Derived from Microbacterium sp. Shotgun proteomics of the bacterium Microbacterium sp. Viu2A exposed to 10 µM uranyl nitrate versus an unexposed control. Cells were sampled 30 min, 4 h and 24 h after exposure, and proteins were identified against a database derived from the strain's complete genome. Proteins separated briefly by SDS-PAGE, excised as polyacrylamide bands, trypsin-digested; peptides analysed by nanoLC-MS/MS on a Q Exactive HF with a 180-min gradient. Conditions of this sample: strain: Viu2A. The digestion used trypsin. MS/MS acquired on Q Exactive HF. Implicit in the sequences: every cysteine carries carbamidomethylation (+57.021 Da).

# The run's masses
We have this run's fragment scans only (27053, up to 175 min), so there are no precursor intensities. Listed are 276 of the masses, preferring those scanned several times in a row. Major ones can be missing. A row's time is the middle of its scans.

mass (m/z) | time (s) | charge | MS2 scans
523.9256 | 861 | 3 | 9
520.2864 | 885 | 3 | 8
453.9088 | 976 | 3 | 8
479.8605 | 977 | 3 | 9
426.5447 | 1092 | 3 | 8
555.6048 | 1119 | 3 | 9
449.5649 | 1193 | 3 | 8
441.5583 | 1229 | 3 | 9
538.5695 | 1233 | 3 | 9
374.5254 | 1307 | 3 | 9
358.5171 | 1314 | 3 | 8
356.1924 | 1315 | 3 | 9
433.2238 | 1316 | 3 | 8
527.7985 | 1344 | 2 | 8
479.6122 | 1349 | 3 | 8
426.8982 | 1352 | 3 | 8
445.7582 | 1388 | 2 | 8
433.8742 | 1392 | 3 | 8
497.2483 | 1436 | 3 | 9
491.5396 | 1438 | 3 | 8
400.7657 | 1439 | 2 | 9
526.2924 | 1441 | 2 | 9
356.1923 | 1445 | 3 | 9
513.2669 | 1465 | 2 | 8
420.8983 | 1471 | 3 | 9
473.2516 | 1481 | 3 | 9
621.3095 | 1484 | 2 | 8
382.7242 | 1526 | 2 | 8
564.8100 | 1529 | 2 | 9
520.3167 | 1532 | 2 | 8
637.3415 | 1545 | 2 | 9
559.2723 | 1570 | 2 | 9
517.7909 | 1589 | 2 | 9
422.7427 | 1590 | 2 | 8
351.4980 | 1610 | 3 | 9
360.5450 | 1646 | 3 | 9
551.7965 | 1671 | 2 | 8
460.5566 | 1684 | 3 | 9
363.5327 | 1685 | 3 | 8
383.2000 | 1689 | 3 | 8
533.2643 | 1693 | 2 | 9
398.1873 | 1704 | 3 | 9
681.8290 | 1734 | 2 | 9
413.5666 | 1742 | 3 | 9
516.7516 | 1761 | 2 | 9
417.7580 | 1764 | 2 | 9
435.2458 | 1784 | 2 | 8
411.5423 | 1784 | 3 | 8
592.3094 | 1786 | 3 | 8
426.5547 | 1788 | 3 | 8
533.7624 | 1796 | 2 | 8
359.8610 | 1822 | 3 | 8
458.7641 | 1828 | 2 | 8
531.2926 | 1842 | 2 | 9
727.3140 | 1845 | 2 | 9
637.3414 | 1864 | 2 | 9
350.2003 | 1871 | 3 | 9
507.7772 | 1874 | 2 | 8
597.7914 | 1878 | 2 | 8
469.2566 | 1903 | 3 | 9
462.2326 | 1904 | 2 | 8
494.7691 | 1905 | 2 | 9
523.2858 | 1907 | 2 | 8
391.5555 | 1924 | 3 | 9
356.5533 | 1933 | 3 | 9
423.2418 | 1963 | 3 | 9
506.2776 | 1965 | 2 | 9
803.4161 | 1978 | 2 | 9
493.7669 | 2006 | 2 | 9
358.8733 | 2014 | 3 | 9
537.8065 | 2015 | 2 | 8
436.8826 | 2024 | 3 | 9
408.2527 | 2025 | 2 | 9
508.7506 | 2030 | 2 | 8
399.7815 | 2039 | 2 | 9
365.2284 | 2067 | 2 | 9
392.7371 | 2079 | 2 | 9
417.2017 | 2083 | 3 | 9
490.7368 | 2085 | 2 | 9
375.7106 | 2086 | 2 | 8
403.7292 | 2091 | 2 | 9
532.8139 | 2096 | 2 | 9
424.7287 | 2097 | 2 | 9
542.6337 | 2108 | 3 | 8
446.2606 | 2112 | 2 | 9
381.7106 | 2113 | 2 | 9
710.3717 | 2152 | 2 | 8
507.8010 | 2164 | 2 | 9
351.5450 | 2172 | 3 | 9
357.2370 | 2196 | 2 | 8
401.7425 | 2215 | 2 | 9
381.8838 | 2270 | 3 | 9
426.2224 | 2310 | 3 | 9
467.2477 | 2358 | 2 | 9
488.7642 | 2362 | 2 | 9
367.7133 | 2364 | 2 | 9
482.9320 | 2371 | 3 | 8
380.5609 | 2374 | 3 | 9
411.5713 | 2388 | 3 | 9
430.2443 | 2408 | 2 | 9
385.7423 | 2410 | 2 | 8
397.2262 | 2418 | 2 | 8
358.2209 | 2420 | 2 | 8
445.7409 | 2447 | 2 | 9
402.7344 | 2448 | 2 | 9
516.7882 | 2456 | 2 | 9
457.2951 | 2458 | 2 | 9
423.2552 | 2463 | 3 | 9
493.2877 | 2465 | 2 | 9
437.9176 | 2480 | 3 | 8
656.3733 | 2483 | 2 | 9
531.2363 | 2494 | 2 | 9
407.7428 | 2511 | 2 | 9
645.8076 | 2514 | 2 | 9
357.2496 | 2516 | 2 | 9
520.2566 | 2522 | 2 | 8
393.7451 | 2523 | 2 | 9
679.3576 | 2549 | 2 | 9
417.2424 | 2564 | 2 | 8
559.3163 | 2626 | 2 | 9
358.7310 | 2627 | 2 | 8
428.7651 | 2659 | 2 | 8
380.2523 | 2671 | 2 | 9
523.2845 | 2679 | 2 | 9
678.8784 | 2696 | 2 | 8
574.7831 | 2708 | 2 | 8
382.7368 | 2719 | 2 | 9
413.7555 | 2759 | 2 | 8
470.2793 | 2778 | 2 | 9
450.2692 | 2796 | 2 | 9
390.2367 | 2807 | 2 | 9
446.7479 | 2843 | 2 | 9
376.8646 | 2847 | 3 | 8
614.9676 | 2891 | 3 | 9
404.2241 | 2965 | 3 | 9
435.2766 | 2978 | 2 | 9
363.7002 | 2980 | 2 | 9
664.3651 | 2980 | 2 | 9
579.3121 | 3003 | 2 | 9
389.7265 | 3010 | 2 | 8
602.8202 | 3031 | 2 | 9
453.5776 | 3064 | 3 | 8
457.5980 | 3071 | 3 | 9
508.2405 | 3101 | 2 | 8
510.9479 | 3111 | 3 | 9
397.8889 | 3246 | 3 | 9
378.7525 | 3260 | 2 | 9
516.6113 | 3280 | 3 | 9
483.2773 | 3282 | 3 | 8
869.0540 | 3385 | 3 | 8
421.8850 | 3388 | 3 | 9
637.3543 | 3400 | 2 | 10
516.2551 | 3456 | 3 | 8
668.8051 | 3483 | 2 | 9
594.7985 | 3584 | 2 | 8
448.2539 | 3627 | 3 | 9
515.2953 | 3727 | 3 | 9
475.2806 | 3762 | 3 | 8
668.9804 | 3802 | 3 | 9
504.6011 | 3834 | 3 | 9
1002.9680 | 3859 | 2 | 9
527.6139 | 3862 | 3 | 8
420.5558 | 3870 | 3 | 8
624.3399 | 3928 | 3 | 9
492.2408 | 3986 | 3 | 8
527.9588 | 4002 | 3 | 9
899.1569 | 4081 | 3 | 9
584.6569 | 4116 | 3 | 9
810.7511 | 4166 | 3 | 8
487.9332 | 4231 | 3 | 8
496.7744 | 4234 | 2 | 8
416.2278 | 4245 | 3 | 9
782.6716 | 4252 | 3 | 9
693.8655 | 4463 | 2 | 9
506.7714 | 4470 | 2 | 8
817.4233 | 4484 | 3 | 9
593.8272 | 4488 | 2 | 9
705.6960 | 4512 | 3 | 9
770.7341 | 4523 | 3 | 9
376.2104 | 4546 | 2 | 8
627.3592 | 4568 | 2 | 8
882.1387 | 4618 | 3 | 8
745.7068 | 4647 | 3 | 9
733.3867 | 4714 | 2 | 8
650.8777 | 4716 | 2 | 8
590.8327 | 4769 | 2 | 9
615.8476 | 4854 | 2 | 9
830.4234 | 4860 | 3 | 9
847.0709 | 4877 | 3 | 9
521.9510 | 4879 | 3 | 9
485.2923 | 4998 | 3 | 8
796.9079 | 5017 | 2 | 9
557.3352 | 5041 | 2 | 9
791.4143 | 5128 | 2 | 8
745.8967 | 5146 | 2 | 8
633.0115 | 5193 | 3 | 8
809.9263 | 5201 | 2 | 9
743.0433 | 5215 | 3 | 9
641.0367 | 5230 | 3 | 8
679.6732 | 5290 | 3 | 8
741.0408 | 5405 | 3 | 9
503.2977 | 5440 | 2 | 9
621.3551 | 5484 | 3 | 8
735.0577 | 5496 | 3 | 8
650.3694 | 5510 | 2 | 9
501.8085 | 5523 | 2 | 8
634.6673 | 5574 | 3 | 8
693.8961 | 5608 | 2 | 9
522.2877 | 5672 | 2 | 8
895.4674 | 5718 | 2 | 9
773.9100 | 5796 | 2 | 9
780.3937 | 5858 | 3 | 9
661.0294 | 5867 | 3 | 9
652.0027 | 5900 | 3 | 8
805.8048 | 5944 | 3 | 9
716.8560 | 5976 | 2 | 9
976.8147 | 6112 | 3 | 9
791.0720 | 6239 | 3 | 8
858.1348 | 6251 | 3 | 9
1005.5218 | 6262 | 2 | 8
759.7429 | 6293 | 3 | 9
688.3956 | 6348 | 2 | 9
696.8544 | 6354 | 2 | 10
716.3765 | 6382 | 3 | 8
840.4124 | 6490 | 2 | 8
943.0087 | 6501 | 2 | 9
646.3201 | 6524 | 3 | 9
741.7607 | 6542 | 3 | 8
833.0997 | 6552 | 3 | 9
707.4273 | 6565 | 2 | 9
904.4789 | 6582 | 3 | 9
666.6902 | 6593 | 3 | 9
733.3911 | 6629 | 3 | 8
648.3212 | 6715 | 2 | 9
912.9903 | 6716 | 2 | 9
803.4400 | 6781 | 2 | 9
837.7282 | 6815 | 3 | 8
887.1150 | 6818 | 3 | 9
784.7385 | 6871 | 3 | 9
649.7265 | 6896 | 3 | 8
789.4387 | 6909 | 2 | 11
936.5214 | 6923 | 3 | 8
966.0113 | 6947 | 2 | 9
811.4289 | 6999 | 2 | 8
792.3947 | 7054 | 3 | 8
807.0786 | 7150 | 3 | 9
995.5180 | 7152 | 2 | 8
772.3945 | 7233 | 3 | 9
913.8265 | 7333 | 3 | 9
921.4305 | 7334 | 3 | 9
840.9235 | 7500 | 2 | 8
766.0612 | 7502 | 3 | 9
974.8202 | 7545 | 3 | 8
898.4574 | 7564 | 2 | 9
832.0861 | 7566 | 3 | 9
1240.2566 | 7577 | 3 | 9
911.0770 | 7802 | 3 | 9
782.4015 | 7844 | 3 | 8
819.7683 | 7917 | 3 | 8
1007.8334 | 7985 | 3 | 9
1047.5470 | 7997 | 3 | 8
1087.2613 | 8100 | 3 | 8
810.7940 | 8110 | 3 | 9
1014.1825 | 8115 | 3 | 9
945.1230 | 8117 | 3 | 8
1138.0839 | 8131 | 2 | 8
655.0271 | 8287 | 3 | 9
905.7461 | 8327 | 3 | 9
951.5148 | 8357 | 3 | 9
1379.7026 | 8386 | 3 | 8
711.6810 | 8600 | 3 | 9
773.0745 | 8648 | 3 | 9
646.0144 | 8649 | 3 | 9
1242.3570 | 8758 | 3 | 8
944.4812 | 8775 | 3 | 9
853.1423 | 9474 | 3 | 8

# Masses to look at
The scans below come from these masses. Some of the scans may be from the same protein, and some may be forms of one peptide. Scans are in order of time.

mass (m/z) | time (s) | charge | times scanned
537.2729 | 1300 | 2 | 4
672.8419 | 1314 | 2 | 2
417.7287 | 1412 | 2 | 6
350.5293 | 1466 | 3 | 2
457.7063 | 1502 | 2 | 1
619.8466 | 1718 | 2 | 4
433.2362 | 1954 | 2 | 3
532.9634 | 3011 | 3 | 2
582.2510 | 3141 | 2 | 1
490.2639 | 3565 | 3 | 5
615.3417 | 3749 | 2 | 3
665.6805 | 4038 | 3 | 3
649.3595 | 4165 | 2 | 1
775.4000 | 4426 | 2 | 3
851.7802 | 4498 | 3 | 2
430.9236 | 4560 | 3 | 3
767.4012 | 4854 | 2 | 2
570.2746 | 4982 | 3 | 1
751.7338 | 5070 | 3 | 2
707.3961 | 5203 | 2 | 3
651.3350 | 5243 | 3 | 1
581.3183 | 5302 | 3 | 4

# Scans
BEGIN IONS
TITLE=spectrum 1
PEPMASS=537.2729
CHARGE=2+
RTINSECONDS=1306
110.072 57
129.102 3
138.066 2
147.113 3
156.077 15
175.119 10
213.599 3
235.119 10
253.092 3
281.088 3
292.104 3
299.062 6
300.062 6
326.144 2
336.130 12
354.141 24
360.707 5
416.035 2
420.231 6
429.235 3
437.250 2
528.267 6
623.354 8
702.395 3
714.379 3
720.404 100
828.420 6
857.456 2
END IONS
Likeliest peptide: TDHPSVVYR 99%
From: Ribosome hibernation promoting factor (raiA, A0AAD3X458, Microbacterium maritypicum)
Peak identities:
imm H: 110.072
y1: 175.119
internal-HP: 235.119
internal-DH: 253.092
a3: 326.144
b3-H2O: 336.130
b3: 354.141
y6^2+: 360.707
y7^2+: 429.235
y3: 437.250
p-H2O^2+: 528.267
y5: 623.354
y6-H2O: 702.395
y6: 720.404
y7: 857.456

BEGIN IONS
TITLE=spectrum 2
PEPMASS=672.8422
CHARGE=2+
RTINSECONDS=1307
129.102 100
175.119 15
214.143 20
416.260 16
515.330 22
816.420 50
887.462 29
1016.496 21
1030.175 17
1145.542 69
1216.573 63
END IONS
Likeliest peptide: KAEEAGEDVAAVR 99%
From: Acyl-CoA carboxylase subunit beta (PWF71_05670, A0AAJ5VDB9, Microbacterium maritypicum)
Peak identities:
y1: 175.119
y4: 416.260
y5: 515.330
y8: 816.420
y9: 887.462
y10: 1016.496
y11: 1145.542
y12: 1216.573

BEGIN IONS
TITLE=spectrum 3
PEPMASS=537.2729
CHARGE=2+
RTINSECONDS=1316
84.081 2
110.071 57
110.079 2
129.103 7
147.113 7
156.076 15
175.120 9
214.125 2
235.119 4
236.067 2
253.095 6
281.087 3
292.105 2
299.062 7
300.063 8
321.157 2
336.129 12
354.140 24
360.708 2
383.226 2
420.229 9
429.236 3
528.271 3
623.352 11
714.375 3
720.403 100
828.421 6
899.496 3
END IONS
Same precursor as scan 1 and at about the same time. Shared peaks include that scan's b3, y1, y5, y6, y6^2+ and y7^2+.
Likeliest peptide: TDHPSVVYR 99%
From: Ribosome hibernation promoting factor (raiA, A0AAD3X458, Microbacterium maritypicum)
Peak identities:
imm H: 110.071
y1: 175.120
internal-HP: 235.119
internal-DH: 253.095
y2-NH3: 321.157
b3-H2O: 336.129
b3: 354.140
y6^2+: 360.708
y3-NH3: 420.229
y7^2+: 429.236
p-H2O^2+: 528.271
y5: 623.352
y6: 720.403

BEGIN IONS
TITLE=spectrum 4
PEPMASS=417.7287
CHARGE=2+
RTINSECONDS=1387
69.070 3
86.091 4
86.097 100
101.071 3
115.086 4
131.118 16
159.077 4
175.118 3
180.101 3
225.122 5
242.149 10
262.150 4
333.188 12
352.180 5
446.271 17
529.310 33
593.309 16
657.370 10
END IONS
Likeliest peptide: IQM(ox)LASR 99%
From: Ribosome hibernation promoting factor (raiA, A0AAD3X458, Microbacterium maritypicum)
Peak identities:
imm L/I: 86.097
imm Q: 101.071
internal-AS: 159.077
y1: 175.118
b2-NH3: 225.122
b2: 242.149
y2: 262.150
y3: 333.188
y6-H2O^2+: 352.180
y4: 446.271
y5-CH4SO: 529.310
y5: 593.309
y6-CH4SO: 657.370

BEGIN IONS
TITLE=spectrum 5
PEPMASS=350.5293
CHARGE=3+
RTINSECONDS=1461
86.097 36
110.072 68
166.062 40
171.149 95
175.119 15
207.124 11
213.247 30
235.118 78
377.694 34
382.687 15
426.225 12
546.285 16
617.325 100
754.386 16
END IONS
Likeliest peptide: VVPHAELER 99%
From: 1,4-dihydroxy-2-naphthoyl-CoA synthase (NMQ05_03820, A0ACD4B834, Microbacterium maritypicum)
Peak identities:
imm L/I: 86.097
imm H: 110.072
a2: 171.149
y1: 175.119
internal-PH-CO: 207.124
internal-PH: 235.118
y6^2+: 377.694
y7^2+: 426.225
y4: 546.285
y5: 617.325
y6: 754.386

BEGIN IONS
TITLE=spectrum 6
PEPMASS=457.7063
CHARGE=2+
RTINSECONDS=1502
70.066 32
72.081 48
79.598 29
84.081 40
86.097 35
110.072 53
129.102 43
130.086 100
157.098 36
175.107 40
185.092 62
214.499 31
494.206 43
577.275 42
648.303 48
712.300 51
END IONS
Likeliest peptide: TTAFGM(ox)DR 90%
From: Acyl-CoA carboxylase subunit beta (PWF71_05670, A0AAJ5VDB9, Microbacterium maritypicum)
Peak identities:
a2: 175.107
b2-H2O: 185.092
y4: 494.206
y5-CH4SO: 577.275
y6: 712.300

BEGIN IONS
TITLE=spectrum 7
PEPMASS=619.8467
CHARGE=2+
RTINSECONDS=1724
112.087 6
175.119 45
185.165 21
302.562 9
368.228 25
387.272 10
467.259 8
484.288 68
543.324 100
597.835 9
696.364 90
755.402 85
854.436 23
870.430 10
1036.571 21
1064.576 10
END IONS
Likeliest peptide: LVRDPDGTPIR 99%
From: Cytochrome bc1 complex Rieske iron-sulfur subunit (F6W70_10195, A0AAD3X840, Microbacterium maritypicum)
Peak identities:
imm R-NH3: 112.087
y1: 175.119
a2: 185.165
y3-NH3: 368.228
b4-NH3: 467.259
b4: 484.288
y5: 543.324
b6: 696.364
y7: 755.402
b8: 854.436
y8: 870.430
a10: 1036.571
b10: 1064.576

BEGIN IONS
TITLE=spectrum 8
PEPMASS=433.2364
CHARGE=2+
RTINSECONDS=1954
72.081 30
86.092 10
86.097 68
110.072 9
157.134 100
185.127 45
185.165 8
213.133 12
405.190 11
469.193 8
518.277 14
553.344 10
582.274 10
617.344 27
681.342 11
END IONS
Likeliest peptide: AIVLM(ox)M(ox)R 99%
From: Cytochrome bc1 complex Rieske iron-sulfur subunit (F6W70_10195, A0AAD3X840, Microbacterium maritypicum)
Peak identities:
imm V: 72.081
imm L/I: 86.097
a2: 157.134
b2: 185.127
y3-CH4SO: 405.190
y3: 469.193
y4-CH4SO: 518.277
y4: 582.274
y5-CH4SO: 617.344
y5: 681.342

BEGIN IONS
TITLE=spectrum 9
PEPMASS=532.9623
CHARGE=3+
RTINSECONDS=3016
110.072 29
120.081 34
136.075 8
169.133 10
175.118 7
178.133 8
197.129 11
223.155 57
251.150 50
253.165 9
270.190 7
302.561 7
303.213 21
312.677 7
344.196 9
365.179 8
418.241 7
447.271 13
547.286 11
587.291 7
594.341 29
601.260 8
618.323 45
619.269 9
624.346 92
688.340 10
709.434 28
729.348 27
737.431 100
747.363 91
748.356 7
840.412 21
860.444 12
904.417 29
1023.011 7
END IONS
Likeliest peptide: LRPEQLIEAEDRK 99%
From: Cytochrome bc1 complex Rieske iron-sulfur subunit (F6W70_10195, A0AAD3X840, Microbacterium maritypicum)
Peak identities:
b3-H2O^2+: 175.118
b2-NH3: 253.165
b2: 270.190
y2: 303.213
b5^2+: 312.677
y6-H2O^2+: 365.179
y3: 418.241
y4: 547.286
y5: 618.323
b5: 624.346
a6: 709.434
y6-H2O: 729.348
b6: 737.431
y6: 747.363
y7: 860.444
Likely co-fragmented peptide: HIPVFVSETM(ox)VGHK (3+, m/z 532.94): b2 251.150, b4 447.271, b5 594.341, y6 688.340, y8 904.417

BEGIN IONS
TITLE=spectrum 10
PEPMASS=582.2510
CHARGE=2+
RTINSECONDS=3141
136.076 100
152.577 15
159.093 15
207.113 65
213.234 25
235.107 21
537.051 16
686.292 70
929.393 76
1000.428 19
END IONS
Likeliest peptide: YAGWSTCYR 90%
From: Serine--tRNA ligase (serS, A0A4Y4B7L3, Microbacterium maritypicum)
Peak identities:
imm Y: 136.076
imm W: 159.093
a2: 207.113
b2: 235.107
y5: 686.292
y7: 929.393
y8: 1000.428

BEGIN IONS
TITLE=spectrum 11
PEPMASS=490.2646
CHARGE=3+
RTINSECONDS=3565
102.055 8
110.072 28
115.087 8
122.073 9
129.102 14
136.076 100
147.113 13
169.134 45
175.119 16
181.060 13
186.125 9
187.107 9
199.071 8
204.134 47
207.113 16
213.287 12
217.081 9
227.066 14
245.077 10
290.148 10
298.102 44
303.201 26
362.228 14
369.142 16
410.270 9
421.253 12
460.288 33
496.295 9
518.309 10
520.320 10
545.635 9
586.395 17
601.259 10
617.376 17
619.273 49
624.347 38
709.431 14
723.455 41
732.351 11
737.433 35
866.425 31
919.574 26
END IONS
Compared with scan 9, this peptide measures about 128.09 Da lighter. The peaks in common include scan 9's b5 and b6. Moved by the same mass: that scan's y2 to 175.119 (y1 here), y3 to 290.148 (y2 here), y6 to 619.273 (y5 here), y7 to 732.351 (y6 here).
Likeliest peptide: LRPEQLIEAEDR 99%
From: Cytochrome bc1 complex Rieske iron-sulfur subunit (F6W70_10195, A0AAD3X840, Microbacterium maritypicum)
Peak identities:
imm E: 102.055
y1: 175.119
y2: 290.148
b4: 496.295
y5-H2O: 601.259
y5: 619.273
b5: 624.347
y6: 732.351
b6: 737.433

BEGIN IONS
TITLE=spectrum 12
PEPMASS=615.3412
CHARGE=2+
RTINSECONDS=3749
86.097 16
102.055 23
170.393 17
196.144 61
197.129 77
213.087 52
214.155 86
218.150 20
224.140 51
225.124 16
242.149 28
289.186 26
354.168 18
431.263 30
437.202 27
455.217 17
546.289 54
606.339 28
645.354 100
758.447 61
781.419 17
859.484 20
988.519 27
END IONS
Likeliest peptide: QLETLVDAAAAK 99%
From: DNA-binding protein (NMQ05_18220, A0ACD4B6Q7, Microbacterium maritypicum)
Peak identities:
imm L/I: 86.097
imm E: 102.055
a2: 214.155
y2: 218.150
b2-H2O: 224.140
b2-NH3: 225.124
b2: 242.149
y3: 289.186
b3-NH3: 354.168
y5: 431.263
b4-NH3: 455.217
y6: 546.289
p-H2O^2+: 606.339
y7: 645.354
y8: 758.447
b7-H2O: 781.419
y9: 859.484
y10: 988.519

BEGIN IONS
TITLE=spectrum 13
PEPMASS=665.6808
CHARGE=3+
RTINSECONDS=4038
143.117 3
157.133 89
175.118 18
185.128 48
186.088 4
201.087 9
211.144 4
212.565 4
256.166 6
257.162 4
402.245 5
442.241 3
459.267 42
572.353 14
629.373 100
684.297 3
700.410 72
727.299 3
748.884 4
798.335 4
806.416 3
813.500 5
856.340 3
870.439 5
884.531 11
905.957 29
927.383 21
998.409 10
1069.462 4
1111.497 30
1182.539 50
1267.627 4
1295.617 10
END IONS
Likeliest peptide: ALAENPRDEDALAGLGQVR 99%
From: Tetratricopeptide repeat protein (F6W70_07775, A0AAD4A074, Microbacterium maritypicum)
Peak identities:
a2: 157.133
y1: 175.118
b2: 185.128
internal-GQ: 186.088
internal-AE: 201.087
b3: 256.166
y2-NH3: 257.162
y3: 402.245
y4-NH3: 442.241
y4: 459.267
y5: 572.353
y6: 629.373
internal-PRDEDA: 684.297
y7: 700.410
y8: 813.500
y16^2+: 870.439
y9: 884.531
y17^2+: 905.957
b10: 1111.497
b11: 1182.539
a12: 1267.627
b12: 1295.617

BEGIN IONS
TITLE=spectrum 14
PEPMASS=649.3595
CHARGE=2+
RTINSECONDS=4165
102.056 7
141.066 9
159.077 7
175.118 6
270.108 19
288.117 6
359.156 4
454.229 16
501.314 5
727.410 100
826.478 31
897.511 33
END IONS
Likeliest peptide: GTELAVPENIVR 99%
From: Cystathionine gamma-synthase (F6W70_03380, A0AAD3X3A2, Microbacterium maritypicum)
Peak identities:
imm E: 102.056
b2-H2O: 141.066
b2: 159.077
y1: 175.118
b3-H2O: 270.108
b3: 288.117
b5-H2O: 454.229
y4: 501.314
y6: 727.410
y7: 826.478
y8: 897.511

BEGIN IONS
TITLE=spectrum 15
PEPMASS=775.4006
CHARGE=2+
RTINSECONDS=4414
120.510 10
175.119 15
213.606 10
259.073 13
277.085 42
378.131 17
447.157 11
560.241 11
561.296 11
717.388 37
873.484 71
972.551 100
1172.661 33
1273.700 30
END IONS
Likeliest peptide: M(ox)ETSIVGVGVGITDR 99%
From: Ribosome hibernation promoting factor (raiA, A0AAD3X458, Microbacterium maritypicum)
Peak identities:
y1: 175.119
b2-H2O: 259.073
b2: 277.085
b3: 378.131
b4-H2O: 447.157
b5-H2O: 560.241
y5: 561.296
y7: 717.388
y9: 873.484
y10: 972.551
y12: 1172.661
y13: 1273.700

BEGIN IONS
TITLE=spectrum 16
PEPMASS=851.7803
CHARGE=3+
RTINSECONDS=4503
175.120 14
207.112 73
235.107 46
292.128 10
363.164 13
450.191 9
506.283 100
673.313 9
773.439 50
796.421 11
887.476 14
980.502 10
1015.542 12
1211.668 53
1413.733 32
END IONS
Likeliest peptide: AYQPSPGLGVAVSDPVQNPGLPPHR 90%
From: Cytochrome bc1 complex Rieske iron-sulfur subunit (F6W70_10195, A0AAD3X840, Microbacterium maritypicum)
Peak identities:
y1: 175.120
a2: 207.112
b2: 235.107
internal-YQ: 292.128
b3: 363.164
y4: 506.283
y7: 773.439
y8: 887.476
y9: 1015.542
y11: 1211.668
y13: 1413.733

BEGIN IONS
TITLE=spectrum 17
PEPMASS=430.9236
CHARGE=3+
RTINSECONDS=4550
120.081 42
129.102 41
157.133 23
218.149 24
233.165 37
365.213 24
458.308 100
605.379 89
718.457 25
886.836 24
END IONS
Likeliest peptide: IKVFPNNLFAK 60%; else something unlisted 40%
From: LemA family protein (F6W70_05135, A0A4Y4B5M3, Microbacterium maritypicum), if the peptide is right
Peak identities:
imm F: 120.081
y1-H2O: 129.102
y2: 218.149
y3: 365.213

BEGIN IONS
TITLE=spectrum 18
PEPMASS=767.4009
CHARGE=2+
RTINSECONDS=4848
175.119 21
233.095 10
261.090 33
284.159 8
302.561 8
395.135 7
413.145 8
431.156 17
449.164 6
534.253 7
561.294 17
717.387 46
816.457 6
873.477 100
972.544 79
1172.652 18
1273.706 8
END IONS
Compared with scan 15, this peptide measures about 16.00 Da lighter. The peaks in common include that scan's y1, y5, y7, y9, y10, y12 and y13. Moved by the same mass: scan 15's b2 to 261.090.
Likeliest peptide: METSIVGVGVGITDR 99%
From: Ribosome hibernation promoting factor (raiA, A0AAD3X458, Microbacterium maritypicum)
Peak identities:
y1: 175.119
a2: 233.095
b2: 261.090
b4-H2O: 431.156
b4: 449.164
y5: 561.294
y7: 717.387
y8: 816.457
y9: 873.477
y10: 972.544
y12: 1172.652
y13: 1273.706

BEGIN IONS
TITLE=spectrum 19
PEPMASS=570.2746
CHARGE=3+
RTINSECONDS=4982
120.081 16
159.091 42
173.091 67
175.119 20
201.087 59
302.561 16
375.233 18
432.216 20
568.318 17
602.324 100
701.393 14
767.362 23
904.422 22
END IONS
Likeliest peptide: AEITGFWHNYDSLR 90%
From: TIGR00730 family Rossman fold protein (PWF71_09855, A0AAJ5V9K5, Microbacterium maritypicum)
Peak identities:
imm F: 120.081
imm W: 159.091
a2: 173.091
y1: 175.119
b2: 201.087
y3: 375.233
y6: 767.362
y7: 904.422
Likely co-fragmented peptide: FLHGLPGVDAVGLEQR (3+, m/z 569.98): y3 432.216, b5 568.318, y5 602.324, y6 701.393

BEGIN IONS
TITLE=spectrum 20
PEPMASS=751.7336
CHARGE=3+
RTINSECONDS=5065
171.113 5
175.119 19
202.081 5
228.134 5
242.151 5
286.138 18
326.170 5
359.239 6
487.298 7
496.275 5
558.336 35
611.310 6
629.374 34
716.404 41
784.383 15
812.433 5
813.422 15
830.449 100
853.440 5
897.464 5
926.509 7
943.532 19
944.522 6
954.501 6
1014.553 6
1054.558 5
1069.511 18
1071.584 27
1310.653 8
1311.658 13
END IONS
Likeliest peptide: LGDPLDKNTDIGAINSAAQLAR 99%
From: Aldehyde dehydrogenase family protein (NMQ05_07535, A0ACD4BA85, Microbacterium maritypicum)
Peak identities:
b2: 171.113
y1: 175.119
internal-NS: 202.081
internal-IN: 228.134
internal-QL: 242.151
b3: 286.138
internal-DPL: 326.170
y3: 359.239
y4: 487.298
b5: 496.275
y5: 558.336
b6: 611.310
y6: 629.374
y7: 716.404
y8-H2O: 812.433
y8-NH3: 813.422
y8: 830.449
b8: 853.440
y9-NH3: 926.509
y9: 943.532
b9: 954.501
y10: 1014.553
y11-NH3: 1054.558
b10: 1069.511
y11: 1071.584
b13: 1310.653

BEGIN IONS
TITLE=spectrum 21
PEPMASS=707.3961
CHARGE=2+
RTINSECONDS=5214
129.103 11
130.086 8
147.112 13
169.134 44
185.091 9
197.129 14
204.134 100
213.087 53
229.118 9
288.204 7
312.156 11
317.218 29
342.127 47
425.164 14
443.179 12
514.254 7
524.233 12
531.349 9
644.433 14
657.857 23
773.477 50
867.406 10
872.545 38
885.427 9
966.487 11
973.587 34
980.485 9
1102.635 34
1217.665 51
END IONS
Likeliest peptide: VPDETVELTLIGK 99%
From: Ribosome hibernation promoting factor (raiA, A0AAD3X458, Microbacterium maritypicum)
Peak identities:
y1-H2O: 129.103
y1-NH3: 130.086
y1: 147.112
a2: 169.134
internal-PD-CO: 185.091
b2: 197.129
y2: 204.134
internal-PD: 213.087
internal-VE: 229.118
b3: 312.156
y3: 317.218
internal-PDE: 342.127
internal-PDET: 443.179
b5-H2O: 524.233
y5: 531.349
y6: 644.433
y12^2+: 657.857
y7: 773.477
y8: 872.545
b9-H2O: 966.487
y9: 973.587
y10: 1102.635
y11: 1217.665

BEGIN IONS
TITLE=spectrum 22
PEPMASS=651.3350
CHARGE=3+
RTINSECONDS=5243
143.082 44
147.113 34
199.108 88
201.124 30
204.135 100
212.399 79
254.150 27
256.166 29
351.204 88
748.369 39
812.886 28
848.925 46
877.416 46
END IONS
Likeliest peptide: AALSAFEELRAEQNAFGK 90%
From: Serine--tRNA ligase (serS, A0A4Y4B7L3, Microbacterium maritypicum)
Peak identities:
b2: 143.082
y1: 147.113
internal-LS: 201.124
y2: 204.135
b3: 256.166
y3: 351.204
y15^2+: 848.925

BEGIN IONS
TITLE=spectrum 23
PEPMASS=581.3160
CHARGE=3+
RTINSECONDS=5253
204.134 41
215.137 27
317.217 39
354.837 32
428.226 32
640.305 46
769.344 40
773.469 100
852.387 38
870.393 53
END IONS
Compared with scan 21, this peptide measures about 328.15 Da heavier. Recurring here: scan 21's y2, y3 and y7. Moved by the same mass: that scan's b3 to 640.305 (b6 here).
Likeliest peptide: N(deam)GRVPDETVELTLIGK 85%; else something unlisted 15%
From: Ribosome hibernation promoting factor (raiA, A0AAD3X458, Microbacterium maritypicum)
Peak identities:
y2: 204.134
internal-LT: 215.137
y3: 317.217
b4: 428.226
b6: 640.305
b7: 769.344
y7: 773.469
b8-H2O: 852.387
b8: 870.393

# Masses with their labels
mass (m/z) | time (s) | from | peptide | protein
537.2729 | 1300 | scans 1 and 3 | TDHPSVVYR | raiA
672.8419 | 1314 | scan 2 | KAEEAGEDVAAVR | Acyl-CoA carboxylase subunit beta (A0AAJ5VDB9)
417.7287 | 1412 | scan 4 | IQM(ox)LASR | raiA
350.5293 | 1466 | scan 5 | VVPHAELER | 1,4-dihydroxy-2-naphthoyl-CoA synthase (A0ACD4B834)
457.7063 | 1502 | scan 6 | TTAFGM(ox)DR | Acyl-CoA carboxylase subunit beta (A0AAJ5VDB9)
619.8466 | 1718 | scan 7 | LVRDPDGTPIR | Cytochrome bc1 complex Rieske iron-sulfur subunit (A0AAD3X840)
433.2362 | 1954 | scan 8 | AIVLM(ox)M(ox)R | Cytochrome bc1 complex Rieske iron-sulfur subunit (A0AAD3X840)
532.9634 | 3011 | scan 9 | LRPEQLIEAEDRK | Cytochrome bc1 complex Rieske iron-sulfur subunit (A0AAD3X840)
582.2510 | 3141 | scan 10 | YAGWSTCYR | serS
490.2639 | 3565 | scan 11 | LRPEQLIEAEDR | Cytochrome bc1 complex Rieske iron-sulfur subunit (A0AAD3X840)
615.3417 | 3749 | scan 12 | QLETLVDAAAAK | DNA-binding protein (A0ACD4B6Q7)
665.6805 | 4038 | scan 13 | ALAENPRDEDALAGLGQVR | Tetratricopeptide repeat protein (A0AAD4A074)
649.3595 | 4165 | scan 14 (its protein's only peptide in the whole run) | GTELAVPENIVR | Cystathionine gamma-synthase (A0AAD3X3A2) (rests on one peptide)
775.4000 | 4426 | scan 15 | M(ox)ETSIVGVGVGITDR | raiA
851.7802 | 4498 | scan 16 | AYQPSPGLGVAVSDPVQNPGLPPHR | Cytochrome bc1 complex Rieske iron-sulfur subunit (A0AAD3X840)
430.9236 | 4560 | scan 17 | IKVFPNNLFAK (uncertain) | LemA family protein (A0A4Y4B5M3), if the peptide is right
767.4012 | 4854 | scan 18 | METSIVGVGVGITDR | raiA
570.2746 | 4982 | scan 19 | AEITGFWHNYDSLR | TIGR00730 family Rossman fold protein (A0AAJ5V9K5)
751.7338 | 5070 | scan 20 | LGDPLDKNTDIGAINSAAQLAR | Aldehyde dehydrogenase family protein (A0ACD4BA85)
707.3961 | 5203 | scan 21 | VPDETVELTLIGK | raiA
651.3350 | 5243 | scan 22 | AALSAFEELRAEQNAFGK | serS
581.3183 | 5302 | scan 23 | N(deam)GRVPDETVELTLIGK | raiA

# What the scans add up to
- Scans 1, 3, 4, 15, 18, 21 and 23: 5 peptides of Ribosome hibernation promoting factor (raiA, A0AAD3X458, Microbacterium maritypicum). These scans cover residues 1-15, 27-33, 48-63 and 187-195 of its 218 residues.
- Scans 2 and 6: 2 peptides of Acyl-CoA carboxylase subunit beta (PWF71_05670, A0AAJ5VDB9, Microbacterium maritypicum). These scans cover residues 71-78 and 460-472 of its 532 residues.
- Scans 7, 8, 9, 11 and 16: 5 peptides of Cytochrome bc1 complex Rieske iron-sulfur subunit (F6W70_10195, A0AAD3X840, Microbacterium maritypicum). These scans cover residues 13-37, 208-218 and 251-270 of its 358 residues.
- Scans 10 and 22: 2 peptides of Serine--tRNA ligase (serS, A0A4Y4B7L3, Microbacterium maritypicum). These scans cover residues 40-57 and 251-259 of its 438 residues.